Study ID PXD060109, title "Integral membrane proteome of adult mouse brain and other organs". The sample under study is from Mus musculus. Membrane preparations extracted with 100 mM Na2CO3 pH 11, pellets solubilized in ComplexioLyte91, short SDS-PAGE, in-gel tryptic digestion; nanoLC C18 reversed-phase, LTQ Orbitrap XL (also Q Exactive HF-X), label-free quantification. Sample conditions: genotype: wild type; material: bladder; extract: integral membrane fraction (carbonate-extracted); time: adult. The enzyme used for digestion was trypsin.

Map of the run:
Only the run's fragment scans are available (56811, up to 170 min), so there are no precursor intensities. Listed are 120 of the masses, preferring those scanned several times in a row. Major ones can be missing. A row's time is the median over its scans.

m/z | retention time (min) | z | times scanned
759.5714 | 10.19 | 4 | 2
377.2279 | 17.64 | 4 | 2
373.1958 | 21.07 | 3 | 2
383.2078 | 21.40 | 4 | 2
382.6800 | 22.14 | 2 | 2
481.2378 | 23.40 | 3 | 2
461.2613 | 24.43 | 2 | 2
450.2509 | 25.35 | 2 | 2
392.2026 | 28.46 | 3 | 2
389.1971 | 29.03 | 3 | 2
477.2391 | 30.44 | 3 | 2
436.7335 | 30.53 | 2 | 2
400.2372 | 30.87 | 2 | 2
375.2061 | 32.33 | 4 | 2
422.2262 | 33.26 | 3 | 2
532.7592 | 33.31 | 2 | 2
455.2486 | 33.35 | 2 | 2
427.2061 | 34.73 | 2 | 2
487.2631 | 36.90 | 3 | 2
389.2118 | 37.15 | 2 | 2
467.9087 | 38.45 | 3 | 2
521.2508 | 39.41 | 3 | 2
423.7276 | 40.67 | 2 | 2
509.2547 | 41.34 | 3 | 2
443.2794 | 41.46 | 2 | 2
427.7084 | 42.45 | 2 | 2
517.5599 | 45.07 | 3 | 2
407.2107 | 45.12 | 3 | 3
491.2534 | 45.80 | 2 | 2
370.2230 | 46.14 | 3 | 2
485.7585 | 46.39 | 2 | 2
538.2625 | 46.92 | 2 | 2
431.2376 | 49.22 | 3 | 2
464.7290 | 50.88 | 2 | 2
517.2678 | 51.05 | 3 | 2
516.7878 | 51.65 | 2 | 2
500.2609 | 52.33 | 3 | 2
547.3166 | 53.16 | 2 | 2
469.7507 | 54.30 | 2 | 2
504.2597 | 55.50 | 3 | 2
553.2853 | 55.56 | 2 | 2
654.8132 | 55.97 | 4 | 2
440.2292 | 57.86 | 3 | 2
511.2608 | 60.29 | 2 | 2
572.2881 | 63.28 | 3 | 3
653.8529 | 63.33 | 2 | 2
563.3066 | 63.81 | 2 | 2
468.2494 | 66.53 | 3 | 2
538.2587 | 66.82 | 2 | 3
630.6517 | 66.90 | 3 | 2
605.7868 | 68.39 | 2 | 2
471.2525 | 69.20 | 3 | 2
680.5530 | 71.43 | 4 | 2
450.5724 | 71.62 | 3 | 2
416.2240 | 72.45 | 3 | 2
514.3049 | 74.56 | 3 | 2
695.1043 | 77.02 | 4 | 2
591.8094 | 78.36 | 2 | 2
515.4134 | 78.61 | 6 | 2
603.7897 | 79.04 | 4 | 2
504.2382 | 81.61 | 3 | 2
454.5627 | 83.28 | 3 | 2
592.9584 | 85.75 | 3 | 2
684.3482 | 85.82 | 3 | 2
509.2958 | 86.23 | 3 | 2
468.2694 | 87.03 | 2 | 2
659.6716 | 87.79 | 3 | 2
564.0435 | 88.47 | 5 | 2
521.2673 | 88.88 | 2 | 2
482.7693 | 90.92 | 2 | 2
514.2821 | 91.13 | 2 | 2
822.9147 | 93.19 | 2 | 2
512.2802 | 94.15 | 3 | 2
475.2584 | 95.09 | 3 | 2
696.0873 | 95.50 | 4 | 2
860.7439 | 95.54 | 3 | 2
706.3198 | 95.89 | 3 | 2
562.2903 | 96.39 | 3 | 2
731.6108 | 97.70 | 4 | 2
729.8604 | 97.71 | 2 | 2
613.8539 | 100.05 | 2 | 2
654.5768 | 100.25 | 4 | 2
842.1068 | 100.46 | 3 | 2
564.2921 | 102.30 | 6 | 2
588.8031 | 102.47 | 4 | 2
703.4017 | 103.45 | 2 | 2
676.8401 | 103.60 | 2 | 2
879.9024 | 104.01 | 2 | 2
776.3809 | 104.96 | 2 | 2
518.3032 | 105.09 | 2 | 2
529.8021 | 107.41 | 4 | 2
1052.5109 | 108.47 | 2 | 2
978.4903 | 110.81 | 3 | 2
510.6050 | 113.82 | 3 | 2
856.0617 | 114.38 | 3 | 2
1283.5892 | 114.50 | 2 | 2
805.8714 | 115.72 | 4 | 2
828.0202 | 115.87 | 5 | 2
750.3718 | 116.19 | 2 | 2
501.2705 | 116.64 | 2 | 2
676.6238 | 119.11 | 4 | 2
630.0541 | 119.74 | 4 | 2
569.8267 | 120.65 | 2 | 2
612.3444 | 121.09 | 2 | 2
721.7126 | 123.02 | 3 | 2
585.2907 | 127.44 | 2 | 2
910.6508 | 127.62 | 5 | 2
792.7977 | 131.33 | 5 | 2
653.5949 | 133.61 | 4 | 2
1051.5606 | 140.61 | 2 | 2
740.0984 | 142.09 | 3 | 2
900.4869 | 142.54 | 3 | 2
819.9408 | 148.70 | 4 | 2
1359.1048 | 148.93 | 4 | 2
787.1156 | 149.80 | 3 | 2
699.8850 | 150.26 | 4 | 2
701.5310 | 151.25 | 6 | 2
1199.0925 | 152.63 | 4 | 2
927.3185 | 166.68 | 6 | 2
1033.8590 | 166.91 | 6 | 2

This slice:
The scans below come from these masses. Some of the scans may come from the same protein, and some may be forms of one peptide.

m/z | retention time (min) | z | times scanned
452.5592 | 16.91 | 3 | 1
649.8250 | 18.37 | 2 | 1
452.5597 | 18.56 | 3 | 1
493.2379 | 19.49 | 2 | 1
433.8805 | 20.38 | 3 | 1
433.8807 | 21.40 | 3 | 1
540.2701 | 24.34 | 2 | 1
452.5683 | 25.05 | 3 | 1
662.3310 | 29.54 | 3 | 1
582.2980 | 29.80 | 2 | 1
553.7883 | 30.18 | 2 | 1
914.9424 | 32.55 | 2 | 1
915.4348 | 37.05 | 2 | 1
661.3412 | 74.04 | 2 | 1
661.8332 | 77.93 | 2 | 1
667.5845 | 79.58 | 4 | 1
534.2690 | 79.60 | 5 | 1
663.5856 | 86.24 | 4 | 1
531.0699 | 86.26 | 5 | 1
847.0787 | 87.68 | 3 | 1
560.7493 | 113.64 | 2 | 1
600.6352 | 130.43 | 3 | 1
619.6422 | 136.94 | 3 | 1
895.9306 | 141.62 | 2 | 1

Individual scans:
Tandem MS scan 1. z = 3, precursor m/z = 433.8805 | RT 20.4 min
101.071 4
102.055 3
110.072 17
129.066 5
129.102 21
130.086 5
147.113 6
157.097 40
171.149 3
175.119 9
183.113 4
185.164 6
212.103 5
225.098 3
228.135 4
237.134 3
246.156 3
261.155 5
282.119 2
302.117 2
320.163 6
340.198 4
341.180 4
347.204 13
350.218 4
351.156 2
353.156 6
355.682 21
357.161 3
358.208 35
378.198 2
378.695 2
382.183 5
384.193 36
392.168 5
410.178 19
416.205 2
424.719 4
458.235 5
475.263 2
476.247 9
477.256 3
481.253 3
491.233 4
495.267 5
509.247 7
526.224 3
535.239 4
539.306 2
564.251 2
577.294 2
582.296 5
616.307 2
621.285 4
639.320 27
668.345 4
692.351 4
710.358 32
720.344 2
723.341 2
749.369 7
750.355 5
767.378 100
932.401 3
Leading candidate: LVHSNDGTQ(deam)TAR [fairly confident]
From: Smoothelin (Smtn, Q921U8)
Peak annotations:
| m/z | ion |
|---|---|
| 110.072 | H immonium |
| 175.119 | y1 |
| 185.164 | a2 |
| 246.156 | y2 |
| 347.204 | y3 |
| 350.218 | b3 |
| 458.235 | y4-H2O |
| 476.247 | y4 |
| 535.239 | y10-H2O++ |
| 577.294 | y5 |
| 616.307 | y6-H2O |
| 723.341 | b7 |
| 932.401 | y9-H2O |

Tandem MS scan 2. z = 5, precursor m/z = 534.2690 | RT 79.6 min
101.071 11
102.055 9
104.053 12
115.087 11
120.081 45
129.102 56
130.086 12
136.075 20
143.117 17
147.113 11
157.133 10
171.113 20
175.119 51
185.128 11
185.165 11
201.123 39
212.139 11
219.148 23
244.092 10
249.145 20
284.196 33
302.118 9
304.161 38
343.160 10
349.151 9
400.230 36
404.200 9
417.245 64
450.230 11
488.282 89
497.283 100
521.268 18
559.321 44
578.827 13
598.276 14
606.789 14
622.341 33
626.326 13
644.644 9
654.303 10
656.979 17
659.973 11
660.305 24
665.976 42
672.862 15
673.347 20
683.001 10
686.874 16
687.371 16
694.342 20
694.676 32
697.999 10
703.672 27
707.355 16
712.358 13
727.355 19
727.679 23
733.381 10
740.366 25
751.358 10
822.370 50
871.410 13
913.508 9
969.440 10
Leading candidate: KM(ox)GSIFDREDQTSSRPGSLAALER [confident]
From: Smoothelin (Smtn, Q921U8)
Peak annotations:
| m/z | ion |
|---|---|
| 101.071 | Q immonium |
| 102.055 | E immonium |
| 104.053 | M immonium |
| 120.081 | F immonium |
| 175.119 | y1 |
| 212.139 | b2-CH4SO |
| 304.161 | y2 |
| 417.245 | y3 |
| 488.282 | y4 |
| 559.321 | y5 |
| 578.827 | y11++ |
| 598.276 | b10++ |
| 622.341 | y12++ |
| 665.976 | b18+++ |
| 672.862 | y13++ |
| 703.672 | b19+++ |
| 712.358 | y19+++ |
| 727.355 | b20+++ |
| 913.508 | y9 |
Likely interfering peptide: VALVYGQMNEPPGAR (3+), giving b2 171.113, b3 284.196, y4 400.230, y5 497.283, y6 626.326, y7 740.366, y8 871.410

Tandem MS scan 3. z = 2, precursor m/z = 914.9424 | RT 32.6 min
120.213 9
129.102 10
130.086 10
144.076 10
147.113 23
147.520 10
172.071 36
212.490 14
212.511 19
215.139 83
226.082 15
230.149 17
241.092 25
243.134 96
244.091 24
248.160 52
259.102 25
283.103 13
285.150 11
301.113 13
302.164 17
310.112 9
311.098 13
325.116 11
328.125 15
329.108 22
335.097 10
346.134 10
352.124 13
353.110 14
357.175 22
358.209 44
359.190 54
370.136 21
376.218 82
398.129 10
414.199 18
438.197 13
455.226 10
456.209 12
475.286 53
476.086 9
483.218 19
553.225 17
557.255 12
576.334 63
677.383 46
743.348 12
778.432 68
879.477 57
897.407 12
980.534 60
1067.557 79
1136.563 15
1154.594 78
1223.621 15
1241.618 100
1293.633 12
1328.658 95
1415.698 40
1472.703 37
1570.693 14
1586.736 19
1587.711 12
Leading candidate: LENGSSSSSTTTTTVQTK [confident]
From: Smoothelin (Smtn, Q921U8)
Peak annotations:
| m/z | ion |
|---|---|
| 129.102 | y1-H2O |
| 130.086 | y1-NH3 |
| 144.076 | int. NG-CO |
| 147.113 | y1 |
| 172.071 | int. NG |
| 215.139 | a2 |
| 226.082 | int. EN-H2O |
| 230.149 | y2-H2O |
| 241.092 | int. NGS-H2O |
| 243.134 | b2 |
| 244.091 | int. EN |
| 248.160 | y2 |
| 259.102 | int. NGS |
| 283.103 | int. ENG-H2O |
| 301.113 | int. ENG |
| 346.134 | int. NGSS |
| 357.175 | b3 |
| 358.209 | y3-H2O |
| 359.190 | y3-NH3 |
| 376.218 | y3 |
| 414.199 | b4 |
| 475.286 | y4 |
| 483.218 | b5-H2O |
| 576.334 | y5 |
| 677.383 | y6 |
| 778.432 | y7 |
| 879.477 | y8 |
| 980.534 | y9 |
| 1067.557 | y10 |
| 1136.563 | y11-H2O |
| 1154.594 | y11 |
| 1223.621 | y12-H2O |
| 1241.618 | y12 |
| 1328.658 | y13 |
| 1415.698 | y14 |
| 1472.703 | y15 |
| 1586.736 | y16 |

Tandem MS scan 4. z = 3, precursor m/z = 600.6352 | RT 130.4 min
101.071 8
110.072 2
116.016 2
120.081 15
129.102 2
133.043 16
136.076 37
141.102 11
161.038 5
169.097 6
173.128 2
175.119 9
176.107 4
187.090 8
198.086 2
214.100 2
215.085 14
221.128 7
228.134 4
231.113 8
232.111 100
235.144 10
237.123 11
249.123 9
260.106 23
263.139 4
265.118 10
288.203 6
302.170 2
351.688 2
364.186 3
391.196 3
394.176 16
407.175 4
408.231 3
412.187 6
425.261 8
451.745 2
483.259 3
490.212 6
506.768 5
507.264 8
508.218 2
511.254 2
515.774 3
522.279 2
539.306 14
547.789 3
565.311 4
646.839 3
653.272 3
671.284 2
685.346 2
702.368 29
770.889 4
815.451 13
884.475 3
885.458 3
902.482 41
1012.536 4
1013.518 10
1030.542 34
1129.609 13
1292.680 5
Leading candidate: C(cam)VFTYVQSLYNHLR [confident]
From: Smoothelin (Smtn, Q921U8) (or a close relative)
Peak annotations:
| m/z | ion |
|---|---|
| 101.071 | Q immonium |
| 110.072 | H immonium |
| 120.081 | F immonium |
| 133.043 | a1 |
| 136.076 | Y immonium |
| 175.119 | y1 |
| 221.128 | int. FT-CO |
| 228.134 | int. VQ |
| 231.113 | int. FT-H2O |
| 232.111 | a2 |
| 235.144 | int. YV-CO |
| 237.123 | int. TY-CO |
| 249.123 | int. FT |
| 260.106 | b2 |
| 263.139 | int. YV |
| 265.118 | int. TY |
| 288.203 | y2 |
| 351.688 | y5++ |
| 364.186 | int. TYV |
| 391.196 | int. YVQ |
| 394.176 | int. FTY-H2O |
| 407.175 | b3 |
| 408.231 | y6++ |
| 412.187 | int. FTY |
| 425.261 | y3 |
| 451.745 | y7++ |
| 490.212 | b4-H2O |
| 506.768 | y8-H2O++ |
| 507.264 | y8-NH3++ |
| 508.218 | b4 |
| 511.254 | int. VFTY |
| 515.774 | y8++ |
| 522.279 | y4-NH3 |
| 539.306 | y4 |
| 565.311 | y9++ |
| 646.839 | y10++ |
| 653.272 | b5-H2O |
| 671.284 | b5 |
| 685.346 | y5-NH3 |
| 702.368 | y5 |
| 815.451 | y6 |
| 884.475 | y7-H2O |
| 885.458 | y7-NH3 |
| 902.482 | y7 |
| 1012.536 | y8-H2O |
| 1013.518 | y8-NH3 |
| 1030.542 | y8 |
| 1129.609 | y9 |
| 1292.680 | y10 |

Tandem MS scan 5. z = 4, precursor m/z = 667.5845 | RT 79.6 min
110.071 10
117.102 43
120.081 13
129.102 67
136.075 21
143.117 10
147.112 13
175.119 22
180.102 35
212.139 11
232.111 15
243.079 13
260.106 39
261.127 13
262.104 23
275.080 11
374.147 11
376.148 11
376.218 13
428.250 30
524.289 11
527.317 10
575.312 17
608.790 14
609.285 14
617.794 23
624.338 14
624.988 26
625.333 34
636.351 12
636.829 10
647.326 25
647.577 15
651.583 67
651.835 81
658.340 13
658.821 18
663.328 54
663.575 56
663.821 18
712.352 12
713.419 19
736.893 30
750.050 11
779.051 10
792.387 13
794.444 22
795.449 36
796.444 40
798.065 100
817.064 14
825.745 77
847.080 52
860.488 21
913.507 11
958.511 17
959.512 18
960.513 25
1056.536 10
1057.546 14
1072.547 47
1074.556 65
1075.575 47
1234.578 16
Same neutral mass as scan 2, at another charge and at about the same time. Shared peaks include scan 2's y1, y9 and y19+++.
Leading candidate: KM(ox)GSIFDREDQTSSRPGSLAALER [fairly confident]
From: Smoothelin (Smtn, Q921U8)
Peak annotations:
| m/z | ion |
|---|---|
| 120.081 | F immonium |
| 175.119 | y1 |
| 212.139 | b2-CH4SO |
| 624.988 | y17+++ |
| 651.583 | precursor-CH4SO++++ |
| 651.835 | precursor-CH4SO++++ isotope |
| 663.328 | y18+++ |
| 712.352 | y19+++ |
| 736.893 | y14++ |
| 750.050 | y20+++ |
| 779.051 | y21+++ |
| 798.065 | y22+++ |
| 847.080 | y23+++ |
| 913.507 | y9 |
Likely interfering peptide: IM(ox)NTFSVVPSPK (2+), giving y1 147.112, b2 261.127, y4 428.250, y5 527.317, y7 713.419, y8 860.488, y10 1075.575

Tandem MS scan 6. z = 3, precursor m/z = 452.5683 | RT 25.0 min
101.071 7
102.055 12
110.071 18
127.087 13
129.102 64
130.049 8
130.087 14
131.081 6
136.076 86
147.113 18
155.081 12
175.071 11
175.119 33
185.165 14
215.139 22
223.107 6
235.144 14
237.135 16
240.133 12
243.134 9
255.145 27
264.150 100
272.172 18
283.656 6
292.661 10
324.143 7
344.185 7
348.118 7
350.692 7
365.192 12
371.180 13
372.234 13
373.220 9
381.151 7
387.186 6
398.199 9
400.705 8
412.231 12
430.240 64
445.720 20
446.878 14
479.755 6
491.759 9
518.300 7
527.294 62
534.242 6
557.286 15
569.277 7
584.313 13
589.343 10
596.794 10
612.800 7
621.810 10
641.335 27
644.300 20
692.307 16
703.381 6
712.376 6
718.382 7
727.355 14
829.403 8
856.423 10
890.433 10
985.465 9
Leading candidate: LEKEGSAGGPGTPR [confident]
From: Smoothelin (Smtn, Q921U8)
Peak annotations:
| m/z | ion |
|---|---|
| 102.055 | E immonium |
| 127.087 | int. GP-CO |
| 155.081 | int. GP |
| 175.119 | y1 |
| 215.139 | a2 |
| 243.134 | b2 |
| 255.145 | y2-NH3 |
| 264.150 | y5++ |
| 272.172 | y2 |
| 283.656 | y6-H2O++ |
| 292.661 | y6++ |
| 373.220 | y3 |
| 387.186 | int. EKE |
| 412.231 | y4-H2O |
| 430.240 | y4 |
| 527.294 | y5 |
| 557.286 | b5 |
| 584.313 | y6 |
| 612.800 | y13-H2O++ |
| 621.810 | y13++ |
| 641.335 | y7 |
| 712.376 | y8 |
| 829.403 | b9 |
| 856.423 | y10 |
| 985.465 | y11 |

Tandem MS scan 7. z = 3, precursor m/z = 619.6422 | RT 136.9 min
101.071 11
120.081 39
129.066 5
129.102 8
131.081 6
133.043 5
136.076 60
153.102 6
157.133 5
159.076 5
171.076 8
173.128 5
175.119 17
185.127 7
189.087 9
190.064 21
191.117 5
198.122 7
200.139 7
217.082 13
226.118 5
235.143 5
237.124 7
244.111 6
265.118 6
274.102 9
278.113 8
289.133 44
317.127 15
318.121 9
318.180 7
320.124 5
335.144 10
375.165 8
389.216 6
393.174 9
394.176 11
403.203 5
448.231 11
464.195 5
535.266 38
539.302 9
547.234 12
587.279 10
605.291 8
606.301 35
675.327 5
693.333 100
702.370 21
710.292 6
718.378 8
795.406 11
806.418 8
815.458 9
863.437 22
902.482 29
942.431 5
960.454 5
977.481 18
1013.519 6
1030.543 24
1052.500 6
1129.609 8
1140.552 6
Relative to scan 4, the neutral mass is about 57.02 Da heavier. Recurring here: scan 4's y1, y4, y5, y6, y7, y8 and y9. Moved by the same mass: that scan's b2 to 317.127, b3 to 464.195.
Leading candidate: (cam)-C(cam)VFTYVQSLYNHLR [leaning]
From: Smoothelin (Smtn, Q921U8) (or a close relative), if the peptide is right
Peak annotations:
| m/z | ion |
|---|---|
| 101.071 | Q immonium |
| 120.081 | F immonium |
| 133.043 | C(cam) immonium |
| 136.076 | Y immonium |
| 175.119 | y1 |
| 190.064 | a1 |
| 289.133 | a2 |
| 317.127 | b2 |
| 464.195 | b3 |
| 539.302 | y4 |
| 547.234 | b4-H2O |
| 702.370 | y5 |
| 710.292 | b5-H2O |
| 815.458 | y6 |
| 902.482 | y7 |
| 1013.519 | y8-NH3 |
| 1030.543 | y8 |
| 1129.609 | y9 |

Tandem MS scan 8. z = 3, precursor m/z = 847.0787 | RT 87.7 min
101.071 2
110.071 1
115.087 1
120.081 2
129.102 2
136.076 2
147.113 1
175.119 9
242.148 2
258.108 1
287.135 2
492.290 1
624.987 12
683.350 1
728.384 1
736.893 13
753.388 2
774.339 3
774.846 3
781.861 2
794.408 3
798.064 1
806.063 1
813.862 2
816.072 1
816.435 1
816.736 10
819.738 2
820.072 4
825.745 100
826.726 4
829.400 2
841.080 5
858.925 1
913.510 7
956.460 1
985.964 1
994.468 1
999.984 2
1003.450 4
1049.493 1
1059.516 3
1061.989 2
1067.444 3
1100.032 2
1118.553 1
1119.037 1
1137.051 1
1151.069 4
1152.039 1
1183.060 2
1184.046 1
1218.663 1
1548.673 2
Against scan 5, the neutral mass is about 128.09 Da lighter. The peaks in common include that scan's y1, y9, y14++ and y22+++.
Leading candidate: M(ox)GSIFDREDQTSSRPGSLAALER [fairly confident]
From: Smoothelin (Smtn, Q921U8)
Peak annotations:
| m/z | ion |
|---|---|
| 101.071 | Q immonium |
| 120.081 | F immonium |
| 175.119 | y1 |
| 287.135 | y2-NH3 |
| 728.384 | y14-NH3++ |
| 736.893 | y14++ |
| 794.408 | y15++ |
| 798.064 | y22+++ |
| 813.862 | b14++ |
| 825.745 | precursor-CH4SO+++ |
| 841.080 | precursor-H2O+++ |
| 858.925 | y16++ |
| 913.510 | y9 |
| 1003.450 | b9-CH4SO |
| 1059.516 | y19-NH3++ |
| 1061.989 | b20++ |
| 1067.444 | b9 |
| 1183.060 | b22++ |

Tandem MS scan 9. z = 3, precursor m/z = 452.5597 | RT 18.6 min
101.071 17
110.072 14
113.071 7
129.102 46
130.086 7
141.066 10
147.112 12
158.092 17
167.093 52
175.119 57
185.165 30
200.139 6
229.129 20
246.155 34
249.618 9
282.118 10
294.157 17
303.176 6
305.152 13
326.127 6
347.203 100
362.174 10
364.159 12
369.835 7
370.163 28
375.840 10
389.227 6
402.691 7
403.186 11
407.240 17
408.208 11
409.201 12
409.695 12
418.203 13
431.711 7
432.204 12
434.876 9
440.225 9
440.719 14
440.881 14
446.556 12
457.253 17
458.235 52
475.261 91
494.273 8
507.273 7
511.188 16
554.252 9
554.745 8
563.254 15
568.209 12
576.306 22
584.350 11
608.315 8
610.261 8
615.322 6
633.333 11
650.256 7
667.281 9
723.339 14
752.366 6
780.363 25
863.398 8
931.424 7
Against scan 1, this peptide measures about 56.04 Da heavier. Shared peaks include scan 1's y1, y2 and y3. Moved by the same mass: scan 1's y5 to 633.333 (y6 here).
Leading candidate: (cam)-LVHSNDGTQTAR [tentative]; or LVH(cam)SNDGTQTAR [doubtful]
Positional isomers that this scan does not fully resolve.
From: Smoothelin (Smtn, Q921U8), if the peptide is right
Peak annotations (best match):
| m/z | ion |
|---|---|
| 101.071 | Q immonium |
| 110.072 | H immonium |
| 158.092 | y1-NH3 |
| 175.119 | y1 |
| 229.129 | y2-NH3 |
| 246.155 | y2 |
| 347.203 | y3 |
| 362.174 | b6++ |
| 389.227 | b3-H2O |
| 407.240 | b3 |
| 432.204 | b8-H2O++ |
| 446.556 | precursor-H2O+++ |
| 457.253 | y4-H2O |
| 458.235 | y4-NH3 |
| 475.261 | y4 |
| 494.273 | b4 |
| 576.306 | y5 |
| 608.315 | b5 |
| 615.322 | y6-H2O |
| 633.333 | y6 |
| 723.339 | b6 |
| 752.366 | a7 |
| 780.363 | b7 |
| 863.398 | b8-H2O |
| 931.424 | y9-H2O |

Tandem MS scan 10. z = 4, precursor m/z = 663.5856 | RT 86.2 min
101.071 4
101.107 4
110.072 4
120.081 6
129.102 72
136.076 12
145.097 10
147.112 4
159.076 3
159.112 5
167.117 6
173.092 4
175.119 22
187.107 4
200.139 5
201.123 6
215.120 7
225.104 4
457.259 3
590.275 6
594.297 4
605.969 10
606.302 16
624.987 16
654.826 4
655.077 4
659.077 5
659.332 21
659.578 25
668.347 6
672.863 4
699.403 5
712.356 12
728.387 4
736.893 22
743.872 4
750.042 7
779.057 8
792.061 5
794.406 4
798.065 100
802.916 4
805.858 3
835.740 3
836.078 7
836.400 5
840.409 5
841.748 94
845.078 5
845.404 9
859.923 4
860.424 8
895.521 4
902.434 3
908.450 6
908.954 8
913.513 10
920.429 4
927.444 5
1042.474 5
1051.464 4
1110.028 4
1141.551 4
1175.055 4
Relative to scan 2, the neutral mass is about 16.00 Da lighter. Shared peaks include scan 2's y1, y9, y13++ and y19+++. Moved by the same mass, divided by the ion's charge: that scan's b10++ to 590.275.
Leading candidate: KMGSIFDREDQTSSRPGSLAALER [fairly confident]
From: Smoothelin (Smtn, Q921U8)
Peak annotations:
| m/z | ion |
|---|---|
| 101.071 | Q immonium |
| 101.107 | a1 |
| 120.081 | F immonium |
| 175.119 | y1 |
| 201.123 | int. SI |
| 457.259 | y9++ |
| 590.275 | b10++ |
| 624.987 | y17+++ |
| 659.077 | precursor-H2O++++ |
| 659.332 | precursor-NH3++++ |
| 659.578 | precursor-NH3++++ isotope |
| 672.863 | y13++ |
| 712.356 | y19+++ |
| 728.387 | y14-NH3++ |
| 736.893 | y14++ |
| 750.042 | y20+++ |
| 779.057 | y21+++ |
| 794.406 | y15++ |
| 798.065 | y22+++ |
| 841.748 | y23+++ |
| 913.513 | y9 |

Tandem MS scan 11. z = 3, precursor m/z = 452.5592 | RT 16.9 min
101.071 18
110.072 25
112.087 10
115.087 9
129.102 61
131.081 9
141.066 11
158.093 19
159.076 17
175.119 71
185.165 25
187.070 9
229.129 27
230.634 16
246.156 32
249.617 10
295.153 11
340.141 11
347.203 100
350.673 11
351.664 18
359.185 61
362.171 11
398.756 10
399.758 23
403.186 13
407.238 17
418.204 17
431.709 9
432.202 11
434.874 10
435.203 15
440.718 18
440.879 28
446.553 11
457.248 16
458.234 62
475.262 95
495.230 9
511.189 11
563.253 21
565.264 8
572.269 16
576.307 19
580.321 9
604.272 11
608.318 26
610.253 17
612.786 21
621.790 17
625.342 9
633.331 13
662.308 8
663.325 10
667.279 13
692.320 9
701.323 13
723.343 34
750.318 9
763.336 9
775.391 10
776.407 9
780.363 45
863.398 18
Compared with scan 1, the neutral mass is about 56.04 Da heavier. The peaks in common include that scan's y1, y2 and y3. Shifted by that mass: scan 1's y5 to 633.331 (y6 here).
Leading candidate: LVH(cam)SNDGTQTAR [tentative]; or (cam)-LVHSNDGTQTAR [doubtful]
Positional isomers that this scan does not fully resolve.
From: Smoothelin (Smtn, Q921U8)
Peak annotations (best match):
| m/z | ion |
|---|---|
| 101.071 | Q immonium |
| 110.072 | H immonium |
| 112.087 | R-NH3 immonium |
| 131.081 | int. GT-CO |
| 141.066 | int. GT-H2O |
| 158.093 | y1-NH3 |
| 159.076 | int. GT |
| 175.119 | y1 |
| 185.165 | a2 |
| 229.129 | y2-NH3 |
| 246.156 | y2 |
| 347.203 | y3 |
| 362.171 | b6++ |
| 407.238 | b3 |
| 431.709 | y8++ |
| 432.202 | b8-H2O++ |
| 446.553 | precursor-H2O+++ |
| 457.248 | y4-H2O |
| 458.234 | y4-NH3 |
| 475.262 | y4 |
| 495.230 | int. VH(cam)SN |
| 511.189 | int. H(cam)SND |
| 563.253 | y10-H2O++ |
| 572.269 | y10++ |
| 576.307 | y5 |
| 580.321 | a5 |
| 608.318 | b5 |
| 612.786 | y11-H2O++ |
| 621.790 | y11++ |
| 633.331 | y6 |
| 723.343 | b6 |
| 763.336 | b7-NH3 |
| 780.363 | b7 |
| 863.398 | b8-H2O |

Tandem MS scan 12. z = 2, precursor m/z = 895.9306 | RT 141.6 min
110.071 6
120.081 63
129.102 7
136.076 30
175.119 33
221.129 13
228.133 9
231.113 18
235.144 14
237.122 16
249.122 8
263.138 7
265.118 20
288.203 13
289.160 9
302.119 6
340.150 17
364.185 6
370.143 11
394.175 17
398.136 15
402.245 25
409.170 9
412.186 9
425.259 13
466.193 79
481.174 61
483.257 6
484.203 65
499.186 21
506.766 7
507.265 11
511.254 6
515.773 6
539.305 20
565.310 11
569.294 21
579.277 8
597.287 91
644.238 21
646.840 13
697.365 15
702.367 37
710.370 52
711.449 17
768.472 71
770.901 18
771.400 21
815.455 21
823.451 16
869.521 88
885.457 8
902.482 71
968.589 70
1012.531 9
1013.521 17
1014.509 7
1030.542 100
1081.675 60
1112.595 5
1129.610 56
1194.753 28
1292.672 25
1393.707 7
Compared with scan 4, this peptide measures about 9.04 Da lighter. Shared peaks include that scan's y6, y7, y8, y8++, y9, y9++, y10 and y10++. Shifted by that mass: that scan's b3 to 398.136, b4 to 499.186.
Leading candidate: C(triox)VFTYVQSLYNHLR [fairly confident]
From: Smoothelin (Smtn, Q921U8) (or a close relative)
Peak annotations:
| m/z | ion |
|---|---|
| 110.071 | H immonium |
| 120.081 | F immonium |
| 136.076 | Y immonium |
| 175.119 | y1 |
| 221.129 | int. FT-CO |
| 228.133 | int. VQ |
| 231.113 | int. FT-H2O |
| 235.144 | int. YV-CO |
| 237.122 | int. TY-CO |
| 249.122 | int. FT |
| 263.138 | int. YV |
| 265.118 | int. TY |
| 288.203 | y2 |
| 364.185 | int. TYV |
| 370.143 | a3 |
| 394.175 | int. FTY-H2O |
| 398.136 | b3 |
| 412.186 | int. FTY |
| 425.259 | y3 |
| 481.174 | b4-H2O |
| 499.186 | b4 |
| 506.766 | y8-H2O++ |
| 507.265 | y8-NH3++ |
| 511.254 | int. VFTY |
| 515.773 | y8++ |
| 539.305 | y4 |
| 565.310 | y9++ |
| 644.238 | b5-H2O |
| 646.840 | y10++ |
| 697.365 | y11++ |
| 702.367 | y5 |
| 770.901 | y12++ |
| 771.400 | y12++ isotope |
| 815.455 | y6 |
| 885.457 | y7-NH3 |
| 902.482 | y7 |
| 1012.531 | y8-H2O |
| 1013.521 | y8-NH3 |
| 1030.542 | y8 |
| 1129.610 | y9 |
| 1292.672 | y10 |

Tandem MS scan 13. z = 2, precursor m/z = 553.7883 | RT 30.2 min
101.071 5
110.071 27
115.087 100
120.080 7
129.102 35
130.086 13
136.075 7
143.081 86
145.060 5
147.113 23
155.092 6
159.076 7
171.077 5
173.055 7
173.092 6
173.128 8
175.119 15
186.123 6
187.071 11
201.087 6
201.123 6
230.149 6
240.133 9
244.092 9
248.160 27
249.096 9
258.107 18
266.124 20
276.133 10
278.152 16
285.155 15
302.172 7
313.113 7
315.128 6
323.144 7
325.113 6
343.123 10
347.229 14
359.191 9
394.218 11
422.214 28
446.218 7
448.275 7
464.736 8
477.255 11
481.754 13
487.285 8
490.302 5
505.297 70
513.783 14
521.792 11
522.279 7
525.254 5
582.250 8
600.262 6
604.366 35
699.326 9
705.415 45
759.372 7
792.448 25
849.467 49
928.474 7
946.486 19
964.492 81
Leading candidate: AADGSTVGTVTK [confident]
From: Smoothelin (Smtn, Q921U8)
Peak annotations:
| m/z | ion |
|---|---|
| 115.087 | a2 |
| 129.102 | y1-H2O |
| 130.086 | y1-NH3 |
| 143.081 | b2 |
| 145.060 | int. GS |
| 147.113 | y1 |
| 159.076 | int. GT |
| 173.055 | int. DG |
| 173.128 | int. TV-CO |
| 187.071 | int. AD |
| 201.123 | int. TV |
| 230.149 | y2-H2O |
| 244.092 | int. ADG |
| 248.160 | y2 |
| 258.107 | b3 |
| 302.172 | int. TVT |
| 315.128 | b4 |
| 347.229 | y3 |
| 359.191 | int. TVGT |
| 448.275 | y4 |
| 487.285 | y5-H2O |
| 505.297 | y5 |
| 604.366 | y6 |
| 705.415 | y7 |
| 792.448 | y8 |
| 849.467 | y9 |
| 946.486 | y10-H2O |
| 964.492 | y10 |

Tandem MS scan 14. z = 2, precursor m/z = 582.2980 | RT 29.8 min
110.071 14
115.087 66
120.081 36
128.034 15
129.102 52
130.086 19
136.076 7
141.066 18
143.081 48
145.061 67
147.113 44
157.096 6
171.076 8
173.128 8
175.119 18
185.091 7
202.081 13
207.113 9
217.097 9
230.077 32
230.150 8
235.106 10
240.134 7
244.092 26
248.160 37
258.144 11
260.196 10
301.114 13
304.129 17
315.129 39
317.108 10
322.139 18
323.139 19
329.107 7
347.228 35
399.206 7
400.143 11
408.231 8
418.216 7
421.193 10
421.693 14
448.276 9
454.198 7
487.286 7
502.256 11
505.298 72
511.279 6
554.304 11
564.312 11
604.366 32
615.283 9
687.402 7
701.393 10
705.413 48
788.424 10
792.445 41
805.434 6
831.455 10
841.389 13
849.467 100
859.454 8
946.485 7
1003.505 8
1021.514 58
Against scan 13, this peptide measures about 57.02 Da heavier. Recurring here: scan 13's y2, y3, y4, y5, y6, y7, y8 and y9. Shifted by that mass: scan 13's b3 to 315.129, y10 to 1021.514.
Leading candidate: AAD(cam)GSTVGTVTK [fairly confident]
From: Smoothelin (Smtn, Q921U8)
Peak annotations:
| m/z | ion |
|---|---|
| 115.087 | a2 |
| 129.102 | y1-H2O |
| 130.086 | y1-NH3 |
| 143.081 | b2 |
| 145.061 | int. GS |
| 147.113 | y1 |
| 157.096 | int. VG |
| 202.081 | int. D(cam)G-CO |
| 230.077 | int. D(cam)G |
| 230.150 | y2-H2O |
| 240.134 | int. TVG-H2O |
| 244.092 | int. AD(cam) |
| 248.160 | y2 |
| 258.144 | int. TVG |
| 301.114 | int. AD(cam)G |
| 315.129 | b3 |
| 317.108 | int. D(cam)GS |
| 347.228 | y3 |
| 448.276 | y4 |
| 487.286 | y5-H2O |
| 502.256 | y10-H2O++ |
| 505.298 | y5 |
| 604.366 | y6 |
| 687.402 | y7-H2O |
| 705.413 | y7 |
| 792.445 | y8 |
| 831.455 | y9-H2O |
| 849.467 | y9 |
| 1003.505 | y10-H2O |
| 1021.514 | y10 |

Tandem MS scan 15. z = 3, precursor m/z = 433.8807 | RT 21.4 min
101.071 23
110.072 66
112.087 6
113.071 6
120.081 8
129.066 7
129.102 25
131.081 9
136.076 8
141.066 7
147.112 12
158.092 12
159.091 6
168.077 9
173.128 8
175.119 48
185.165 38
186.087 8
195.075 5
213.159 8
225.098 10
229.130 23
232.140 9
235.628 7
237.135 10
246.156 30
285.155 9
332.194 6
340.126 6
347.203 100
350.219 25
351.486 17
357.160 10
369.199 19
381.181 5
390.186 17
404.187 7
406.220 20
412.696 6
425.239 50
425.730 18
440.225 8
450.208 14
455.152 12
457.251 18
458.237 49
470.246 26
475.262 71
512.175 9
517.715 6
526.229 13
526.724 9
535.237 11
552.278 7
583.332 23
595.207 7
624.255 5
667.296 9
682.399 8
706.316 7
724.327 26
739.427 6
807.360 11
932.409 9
Same precursor as scan 1. A modification may sit on another residue here, which would move the fragments between the two sites. Shared peaks include that scan's b3, y1, y2 and y3.
Leading candidate: LVHSN(deam)DGTQTAR [confident]
From: Smoothelin (Smtn, Q921U8)
Peak annotations:
| m/z | ion |
|---|---|
| 101.071 | Q immonium |
| 110.072 | H immonium |
| 112.087 | R-NH3 immonium |
| 158.092 | y1-NH3 |
| 175.119 | y1 |
| 185.165 | a2 |
| 213.159 | b2 |
| 225.098 | int. HS |
| 229.130 | y2-NH3 |
| 237.135 | int. VH |
| 246.156 | y2 |
| 340.126 | int. HSN(deam) |
| 347.203 | y3 |
| 350.219 | b3 |
| 404.187 | b8-H2O++ |
| 455.152 | int. HSN(deam)D |
| 457.251 | y4-H2O |
| 458.237 | y4-NH3 |
| 475.262 | y4 |
| 535.237 | y10-H2O++ |
| 552.278 | b5 |
| 706.316 | b7-H2O |
| 724.327 | b7 |
| 807.360 | b8-H2O |
| 932.409 | y9-H2O |

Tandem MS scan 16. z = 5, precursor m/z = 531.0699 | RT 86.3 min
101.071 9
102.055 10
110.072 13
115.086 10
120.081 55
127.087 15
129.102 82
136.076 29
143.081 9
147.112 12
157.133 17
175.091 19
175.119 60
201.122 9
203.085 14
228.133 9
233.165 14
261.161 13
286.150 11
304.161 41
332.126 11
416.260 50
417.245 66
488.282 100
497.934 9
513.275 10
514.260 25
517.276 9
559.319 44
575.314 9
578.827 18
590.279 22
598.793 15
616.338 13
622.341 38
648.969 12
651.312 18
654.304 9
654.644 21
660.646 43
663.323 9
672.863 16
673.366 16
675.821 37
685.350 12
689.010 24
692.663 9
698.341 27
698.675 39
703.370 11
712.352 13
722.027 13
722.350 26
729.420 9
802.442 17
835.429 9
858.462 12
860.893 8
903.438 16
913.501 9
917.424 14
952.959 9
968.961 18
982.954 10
Same neutral mass as scan 10, at another charge and at about the same time. The peaks in common include that scan's b10++, y1, y9, y13++ and y19+++.
Leading candidate: KMGSIFDREDQTSSRPGSLAALER [confident]
From: Smoothelin (Smtn, Q921U8)
Peak annotations:
| m/z | ion |
|---|---|
| 101.071 | Q immonium |
| 102.055 | E immonium |
| 115.086 | int. AA-CO |
| 120.081 | F immonium |
| 143.081 | int. AA |
| 175.119 | y1 |
| 201.122 | int. SI |
| 233.165 | int. IF-CO |
| 261.161 | int. IF |
| 286.150 | y2-H2O |
| 304.161 | y2 |
| 417.245 | y3 |
| 488.282 | y4 |
| 517.276 | b5 |
| 559.319 | y5 |
| 578.827 | y11++ |
| 590.279 | b10++ |
| 622.341 | y12++ |
| 654.304 | b11++ |
| 660.646 | b18+++ |
| 663.323 | y18+++ |
| 672.863 | y13++ |
| 673.366 | y13++ isotope |
| 698.341 | b19+++ |
| 698.675 | b19+++ isotope |
| 712.352 | y19+++ |
| 722.027 | b20+++ |
| 913.501 | y9 |

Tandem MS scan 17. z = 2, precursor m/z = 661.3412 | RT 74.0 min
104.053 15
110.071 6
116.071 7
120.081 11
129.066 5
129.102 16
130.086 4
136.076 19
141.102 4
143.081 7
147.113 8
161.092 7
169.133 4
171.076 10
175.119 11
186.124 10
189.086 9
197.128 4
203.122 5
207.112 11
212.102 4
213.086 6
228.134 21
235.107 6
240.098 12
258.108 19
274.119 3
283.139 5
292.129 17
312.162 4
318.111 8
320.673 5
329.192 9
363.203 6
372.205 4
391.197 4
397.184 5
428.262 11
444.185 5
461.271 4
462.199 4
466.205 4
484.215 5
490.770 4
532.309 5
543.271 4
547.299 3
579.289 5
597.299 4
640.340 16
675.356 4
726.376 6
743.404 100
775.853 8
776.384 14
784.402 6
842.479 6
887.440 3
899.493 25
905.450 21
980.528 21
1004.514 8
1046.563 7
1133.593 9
Leading candidate: STSFGVPNANSIK [confident]
From: Smoothelin (Smtn, Q921U8)
Peak annotations:
| m/z | ion |
|---|---|
| 120.081 | F immonium |
| 129.102 | y1-H2O |
| 130.086 | y1-NH3 |
| 147.113 | y1 |
| 161.092 | a2 |
| 171.076 | b2-H2O |
| 189.086 | b2 |
| 258.108 | b3-H2O |
| 274.119 | int. SFG-H2O |
| 283.139 | int. PNA |
| 292.129 | int. SFG |
| 363.203 | y7-H2O++ |
| 372.205 | y7++ |
| 391.197 | int. SFGV |
| 397.184 | int. PNAN |
| 461.271 | y4 |
| 462.199 | b5-H2O |
| 484.215 | int. PNANS |
| 532.309 | y5 |
| 597.299 | int. PNANSI |
| 726.376 | y7-NH3 |
| 743.404 | y7 |
| 842.479 | y8 |
| 899.493 | y9 |
| 1046.563 | y10 |
| 1133.593 | y11 |

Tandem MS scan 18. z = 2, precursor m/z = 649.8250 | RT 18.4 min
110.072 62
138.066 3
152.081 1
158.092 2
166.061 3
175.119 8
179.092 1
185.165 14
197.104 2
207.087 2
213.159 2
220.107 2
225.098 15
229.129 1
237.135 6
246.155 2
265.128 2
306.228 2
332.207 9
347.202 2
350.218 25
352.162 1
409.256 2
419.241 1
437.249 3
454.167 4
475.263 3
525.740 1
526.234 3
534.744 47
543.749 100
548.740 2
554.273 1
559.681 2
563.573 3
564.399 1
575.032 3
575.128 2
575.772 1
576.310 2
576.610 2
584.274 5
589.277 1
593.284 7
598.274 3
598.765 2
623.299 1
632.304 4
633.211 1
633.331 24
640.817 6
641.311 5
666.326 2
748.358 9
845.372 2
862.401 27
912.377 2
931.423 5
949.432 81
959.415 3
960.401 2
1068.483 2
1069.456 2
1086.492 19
Relative to scan 1, this peptide measures about 0.98 Da lighter. Recurring here: that scan's b3, y1, y2 and y3. Shifted by that mass: that scan's y4 to 475.263, y5 to 576.310.
Leading candidate: LVHSNDGTQTAR [confident]
From: Smoothelin (Smtn, Q921U8)
Peak annotations:
| m/z | ion |
|---|---|
| 110.072 | H immonium |
| 158.092 | y1-NH3 |
| 175.119 | y1 |
| 185.165 | a2 |
| 197.104 | int. HS-CO |
| 207.087 | int. HS-H2O |
| 213.159 | b2 |
| 225.098 | int. HS |
| 229.129 | y2-NH3 |
| 237.135 | int. VH |
| 246.155 | y2 |
| 332.207 | b3-H2O |
| 347.202 | y3 |
| 350.218 | b3 |
| 409.256 | a4 |
| 419.241 | b4-H2O |
| 437.249 | b4 |
| 454.167 | int. HSND |
| 475.263 | y4 |
| 534.744 | y10-H2O++ |
| 543.749 | y10++ |
| 576.310 | y5 |
| 584.274 | y11-H2O++ |
| 593.284 | y11++ |
| 633.331 | y6 |
| 640.817 | precursor-H2O++ |
| 641.311 | precursor-NH3++ |
| 666.326 | b6 |
| 748.358 | y7 |
| 845.372 | y8-NH3 |
| 862.401 | y8 |
| 931.423 | y9-H2O |
| 949.432 | y9 |
| 1068.483 | y10-H2O |
| 1069.456 | y10-NH3 |
| 1086.492 | y10 |

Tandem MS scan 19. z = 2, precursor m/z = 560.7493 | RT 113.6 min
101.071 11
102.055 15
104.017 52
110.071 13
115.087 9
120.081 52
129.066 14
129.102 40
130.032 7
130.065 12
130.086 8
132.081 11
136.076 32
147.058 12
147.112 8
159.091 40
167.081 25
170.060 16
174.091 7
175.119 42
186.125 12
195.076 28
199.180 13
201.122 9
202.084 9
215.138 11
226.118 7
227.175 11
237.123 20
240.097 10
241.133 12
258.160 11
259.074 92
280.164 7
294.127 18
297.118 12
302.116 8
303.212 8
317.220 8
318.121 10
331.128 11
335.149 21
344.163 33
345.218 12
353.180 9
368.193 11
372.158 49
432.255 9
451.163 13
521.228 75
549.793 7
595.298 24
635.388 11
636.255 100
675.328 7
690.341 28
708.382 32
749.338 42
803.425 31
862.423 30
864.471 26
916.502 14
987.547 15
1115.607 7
Leading candidate: (pyro)-QM(ox)LLDWC(cam)R [confident]
From: Smoothelin (Smtn, Q921U8)
Peak annotations:
| m/z | ion |
|---|---|
| 101.071 | Q immonium |
| 159.091 | W immonium |
| 175.119 | y1 |
| 195.076 | b2-CH4SO |
| 259.074 | b2 |
| 318.121 | y2-NH3 |
| 335.149 | y2 |
| 344.163 | a3 |
| 372.158 | b3 |
| 521.228 | y3 |
| 636.255 | y4 |
| 749.338 | y5 |
| 862.423 | y6 |

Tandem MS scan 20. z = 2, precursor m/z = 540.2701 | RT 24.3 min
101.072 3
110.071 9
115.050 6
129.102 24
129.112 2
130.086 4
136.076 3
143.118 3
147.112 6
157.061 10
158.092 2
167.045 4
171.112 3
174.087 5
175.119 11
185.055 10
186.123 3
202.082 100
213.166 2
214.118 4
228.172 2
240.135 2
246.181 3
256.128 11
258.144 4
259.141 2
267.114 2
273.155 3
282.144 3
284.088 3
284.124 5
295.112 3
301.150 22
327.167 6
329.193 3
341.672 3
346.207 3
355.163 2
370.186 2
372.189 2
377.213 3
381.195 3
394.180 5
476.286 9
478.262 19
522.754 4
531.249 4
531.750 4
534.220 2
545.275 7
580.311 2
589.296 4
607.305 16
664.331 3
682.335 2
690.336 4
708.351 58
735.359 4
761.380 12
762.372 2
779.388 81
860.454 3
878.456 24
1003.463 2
Leading candidate: SNVATETTTR [confident]
From: Smoothelin (Smtn, Q921U8)
Peak annotations:
| m/z | ion |
|---|---|
| 129.112 | R immonium |
| 143.118 | int. VA-CO |
| 158.092 | y1-NH3 |
| 171.112 | int. VA |
| 174.087 | a2 |
| 175.119 | y1 |
| 185.055 | b2-NH3 |
| 186.123 | int. NV-CO |
| 202.082 | b2 |
| 214.118 | int. NV |
| 259.141 | y2-NH3 |
| 273.155 | a3 |
| 284.124 | b3-NH3 |
| 301.150 | b3 |
| 355.163 | b4-NH3 |
| 372.189 | b4 |
| 377.213 | y3 |
| 381.195 | y7-H2O++ |
| 478.262 | y4 |
| 589.296 | y5-H2O |
| 607.305 | y5 |
| 690.336 | y6-H2O |
| 708.351 | y6 |
| 761.380 | y7-H2O |
| 779.388 | y7 |
| 860.454 | y8-H2O |
| 878.456 | y8 |

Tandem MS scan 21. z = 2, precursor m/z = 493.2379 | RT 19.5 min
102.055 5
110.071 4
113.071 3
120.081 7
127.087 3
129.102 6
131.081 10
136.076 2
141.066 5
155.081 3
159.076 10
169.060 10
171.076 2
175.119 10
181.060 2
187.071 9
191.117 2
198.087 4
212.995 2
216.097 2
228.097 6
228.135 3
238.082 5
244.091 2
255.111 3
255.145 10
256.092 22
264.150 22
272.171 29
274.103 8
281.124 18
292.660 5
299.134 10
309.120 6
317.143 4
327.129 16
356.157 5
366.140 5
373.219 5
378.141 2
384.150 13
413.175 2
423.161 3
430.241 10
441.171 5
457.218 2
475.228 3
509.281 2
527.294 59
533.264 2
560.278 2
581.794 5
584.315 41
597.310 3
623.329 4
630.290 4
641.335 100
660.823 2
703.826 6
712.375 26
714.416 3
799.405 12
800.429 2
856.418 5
Relative to scan 6, this peptide measures about 370.22 Da lighter. The peaks in common include scan 6's y3, y4, y5, y5++, y6, y6++, y7 and y8.
Leading candidate: EGSAGGPGTPR [confident]
From: Smoothelin (Smtn, Q921U8)
Peak annotations:
| m/z | ion |
|---|---|
| 102.055 | a1 |
| 127.087 | int. GP-CO |
| 155.081 | int. GP |
| 159.076 | a2 |
| 169.060 | b2-H2O |
| 175.119 | y1 |
| 187.071 | b2 |
| 198.087 | int. GSA-H2O |
| 216.097 | int. GSA |
| 255.145 | y2-NH3 |
| 256.092 | b3-H2O |
| 264.150 | y5++ |
| 272.171 | y2 |
| 274.103 | b3 |
| 292.660 | y6++ |
| 327.129 | b4-H2O |
| 373.219 | y3 |
| 384.150 | b5-H2O |
| 430.241 | y4 |
| 441.171 | b6-H2O |
| 509.281 | y5-H2O |
| 527.294 | y5 |
| 584.315 | y6 |
| 623.329 | y7-H2O |
| 641.335 | y7 |
| 712.375 | y8 |
| 799.405 | y9 |

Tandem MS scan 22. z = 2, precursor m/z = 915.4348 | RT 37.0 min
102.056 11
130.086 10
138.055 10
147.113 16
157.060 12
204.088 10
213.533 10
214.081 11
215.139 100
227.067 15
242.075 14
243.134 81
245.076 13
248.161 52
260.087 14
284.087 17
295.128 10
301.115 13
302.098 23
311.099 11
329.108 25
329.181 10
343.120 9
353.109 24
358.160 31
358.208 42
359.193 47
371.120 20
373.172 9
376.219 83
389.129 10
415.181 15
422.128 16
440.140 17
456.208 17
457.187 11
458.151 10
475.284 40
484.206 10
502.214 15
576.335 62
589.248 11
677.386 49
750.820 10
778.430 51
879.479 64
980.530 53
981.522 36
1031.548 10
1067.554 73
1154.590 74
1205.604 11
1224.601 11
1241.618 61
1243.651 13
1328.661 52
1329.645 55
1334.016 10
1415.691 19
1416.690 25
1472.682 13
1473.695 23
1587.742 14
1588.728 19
Relative to scan 3, the neutral mass is about 0.98 Da heavier. Recurring here: scan 3's y8, y9, y10, y11, y12, y13, y14 and y15. Shifted by that mass: scan 3's b3 to 358.160, b4 to 415.181, y16 to 1587.742.
Leading candidate: LEN(deam)GSSSSSTTTTTVQTK [confident]
From: Smoothelin (Smtn, Q921U8)
Peak annotations:
| m/z | ion |
|---|---|
| 102.056 | E immonium |
| 130.086 | y1-NH3 |
| 147.113 | y1 |
| 215.139 | a2 |
| 227.067 | int. EN(deam)-H2O |
| 242.075 | int. N(deam)GS-H2O |
| 243.134 | b2 |
| 245.076 | int. EN(deam) |
| 248.161 | y2 |
| 260.087 | int. N(deam)GS |
| 284.087 | int. EN(deam)G-H2O |
| 302.098 | int. EN(deam)G |
| 329.181 | int. TVQ |
| 358.160 | b3 |
| 358.208 | y3-H2O |
| 359.193 | y3-NH3 |
| 376.219 | y3 |
| 389.129 | int. EN(deam)GS |
| 415.181 | b4 |
| 475.284 | y4 |
| 484.206 | b5-H2O |
| 502.214 | b5 |
| 576.335 | y5 |
| 589.248 | b6 |
| 677.386 | y6 |
| 778.430 | y7 |
| 879.479 | y8 |
| 980.530 | y9 |
| 1067.554 | y10 |
| 1154.590 | y11 |
| 1224.601 | y12-NH3 |
| 1241.618 | y12 |
| 1328.661 | y13 |
| 1415.691 | y14 |
| 1416.690 | y14 isotope |
| 1472.682 | y15 |
| 1473.695 | y15 isotope |
| 1587.742 | y16 |

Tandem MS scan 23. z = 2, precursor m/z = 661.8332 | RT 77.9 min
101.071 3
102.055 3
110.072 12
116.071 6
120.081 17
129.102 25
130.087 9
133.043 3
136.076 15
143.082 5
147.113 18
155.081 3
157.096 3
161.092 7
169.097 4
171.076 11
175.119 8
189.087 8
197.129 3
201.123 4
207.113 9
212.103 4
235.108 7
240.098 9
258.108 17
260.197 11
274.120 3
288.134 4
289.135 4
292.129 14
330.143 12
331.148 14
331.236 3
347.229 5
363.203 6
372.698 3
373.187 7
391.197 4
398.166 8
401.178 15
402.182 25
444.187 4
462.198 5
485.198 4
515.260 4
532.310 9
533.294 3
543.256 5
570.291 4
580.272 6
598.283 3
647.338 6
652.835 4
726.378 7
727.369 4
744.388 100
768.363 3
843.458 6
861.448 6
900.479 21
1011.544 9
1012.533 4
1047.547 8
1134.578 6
Leading candidate: STSFGVPN(deam)ANSIK [tentative]; or STSFGVPNAN(deam)SIK [tentative]
Positional isomers that this scan does not fully resolve.
From: Smoothelin (Smtn, Q921U8)
Peak annotations (best match):
| m/z | ion |
|---|---|
| 120.081 | F immonium |
| 129.102 | y1-H2O |
| 130.087 | y1-NH3 |
| 147.113 | y1 |
| 157.096 | int. GV |
| 161.092 | a2 |
| 171.076 | b2-H2O |
| 189.087 | b2 |
| 197.129 | int. VP |
| 201.123 | int. SI |
| 207.113 | int. SF-CO |
| 235.108 | int. SF |
| 258.108 | b3-H2O |
| 260.197 | y2 |
| 274.120 | int. SFG-H2O |
| 292.129 | int. SFG |
| 347.229 | y3 |
| 372.698 | y7++ |
| 391.197 | int. SFGV |
| 398.166 | int. PN(deam)AN |
| 462.198 | b5-H2O |
| 485.198 | int. PN(deam)ANS |
| 532.310 | y5 |
| 598.283 | int. PN(deam)ANSI |
| 647.338 | y6 |
| 726.378 | y7-H2O |
| 727.369 | y7-NH3 |
| 744.388 | y7 |
| 843.458 | y8 |
| 900.479 | y9 |
| 1047.547 | y10 |
| 1134.578 | y11 |

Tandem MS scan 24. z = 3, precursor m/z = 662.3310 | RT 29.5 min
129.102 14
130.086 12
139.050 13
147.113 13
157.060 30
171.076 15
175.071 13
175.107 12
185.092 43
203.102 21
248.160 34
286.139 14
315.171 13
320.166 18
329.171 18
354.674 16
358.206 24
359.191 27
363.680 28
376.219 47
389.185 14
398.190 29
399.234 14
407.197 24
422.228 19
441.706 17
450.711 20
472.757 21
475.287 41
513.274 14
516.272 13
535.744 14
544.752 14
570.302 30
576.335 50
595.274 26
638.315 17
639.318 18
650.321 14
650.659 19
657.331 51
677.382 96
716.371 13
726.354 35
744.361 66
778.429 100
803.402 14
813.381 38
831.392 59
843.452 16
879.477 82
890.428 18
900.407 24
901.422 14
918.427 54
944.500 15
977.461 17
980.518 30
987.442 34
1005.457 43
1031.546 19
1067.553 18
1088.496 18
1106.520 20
Compared with scan 3, this peptide measures about 156.10 Da heavier. Recurring here: that scan's y3, y4, y5, y6, y7, y8, y9 and y10. Moved by the same mass: scan 3's b2 to 399.234 (b3 here), b3 to 513.274 (b4 here), b4 to 570.302 (b5 here).
Leading candidate: RLENGSSSSSTTTTTVQTK [confident]
From: Smoothelin (Smtn, Q921U8)
Peak annotations:
| m/z | ion |
|---|---|
| 129.102 | y1-H2O |
| 130.086 | y1-NH3 |
| 147.113 | y1 |
| 157.060 | int. SS-H2O |
| 175.071 | int. SS |
| 175.107 | int. TT-CO |
| 185.092 | int. TT-H2O |
| 203.102 | int. TT |
| 248.160 | y2 |
| 320.166 | b6-H2O++ |
| 329.171 | b6++ |
| 358.206 | y3-H2O |
| 359.191 | y3-NH3 |
| 363.680 | b7-H2O++ |
| 376.219 | y3 |
| 399.234 | b3 |
| 407.197 | b8-H2O++ |
| 450.711 | b9-H2O++ |
| 475.287 | y4 |
| 513.274 | b4 |
| 544.752 | b11-H2O++ |
| 570.302 | b5 |
| 576.335 | y5 |
| 595.274 | b12-H2O++ |
| 639.318 | b6-H2O |
| 657.331 | b6 |
| 677.382 | y6 |
| 716.371 | a7 |
| 726.354 | b7-H2O |
| 744.361 | b7 |
| 778.429 | y7 |
| 803.402 | a8 |
| 813.381 | b8-H2O |
| 831.392 | b8 |
| 879.477 | y8 |
| 890.428 | a9 |
| 918.427 | b9 |
| 977.461 | a10 |
| 980.518 | y9 |
| 987.442 | b10-H2O |
| 1005.457 | b10 |
| 1067.553 | y10 |
| 1088.496 | b11-H2O |

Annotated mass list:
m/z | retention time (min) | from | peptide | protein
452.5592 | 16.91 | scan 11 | LVH(cam)SNDGTQTAR (site uncertain) | Smtn
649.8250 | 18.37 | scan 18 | LVHSNDGTQTAR | Smtn
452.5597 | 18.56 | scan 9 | (cam)-LVHSNDGTQTAR (uncertain) | Smtn, if the peptide is right
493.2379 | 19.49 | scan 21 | EGSAGGPGTPR | Smtn
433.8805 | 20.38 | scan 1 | LVHSNDGTQ(deam)TAR | Smtn
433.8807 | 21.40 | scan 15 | LVHSN(deam)DGTQTAR | Smtn
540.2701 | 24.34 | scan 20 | SNVATETTTR | Smtn
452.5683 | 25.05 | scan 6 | LEKEGSAGGPGTPR | Smtn
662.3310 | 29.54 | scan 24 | RLENGSSSSSTTTTTVQTK | Smtn
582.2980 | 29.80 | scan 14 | AAD(cam)GSTVGTVTK | Smtn
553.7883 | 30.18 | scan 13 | AADGSTVGTVTK | Smtn
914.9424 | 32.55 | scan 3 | LENGSSSSSTTTTTVQTK | Smtn
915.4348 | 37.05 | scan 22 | LEN(deam)GSSSSSTTTTTVQTK | Smtn
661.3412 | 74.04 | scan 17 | STSFGVPNANSIK | Smtn
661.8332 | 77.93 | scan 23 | STSFGVPN(deam)ANSIK (site uncertain) | Smtn
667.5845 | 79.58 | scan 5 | KM(ox)GSIFDREDQTSSRPGSLAALER | Smtn
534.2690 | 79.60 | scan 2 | KM(ox)GSIFDREDQTSSRPGSLAALER | Smtn
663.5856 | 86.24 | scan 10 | KMGSIFDREDQTSSRPGSLAALER | Smtn
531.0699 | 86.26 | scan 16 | KMGSIFDREDQTSSRPGSLAALER | Smtn
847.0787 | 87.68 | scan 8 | M(ox)GSIFDREDQTSSRPGSLAALER | Smtn
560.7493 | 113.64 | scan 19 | (pyro)-QM(ox)LLDWC(cam)R | Smtn
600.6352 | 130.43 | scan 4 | C(cam)VFTYVQSLYNHLR | Smtn (or a close relative)
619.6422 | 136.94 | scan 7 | (cam)-C(cam)VFTYVQSLYNHLR (uncertain) | Smtn (or a close relative), if the peptide is right
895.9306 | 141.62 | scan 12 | C(triox)VFTYVQSLYNHLR | Smtn (or a close relative)

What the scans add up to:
- Scans 1, 2, 3, 4, 5, 6, 8, 10, 11, 12, 13, 14, 15, 16, 17, 18, 19, 20, 21, 22, 23 and 24: 12 peptides of Smoothelin (Smtn, Q921U8). These scans cover residues 641-650, 655-666, 670-681, 692-710, 723-746, 777-790, 796-816 and 899-912 of its 923 residues. 1 of the peptides could also come from a close relative. Scans 7 and 9 may belong here too.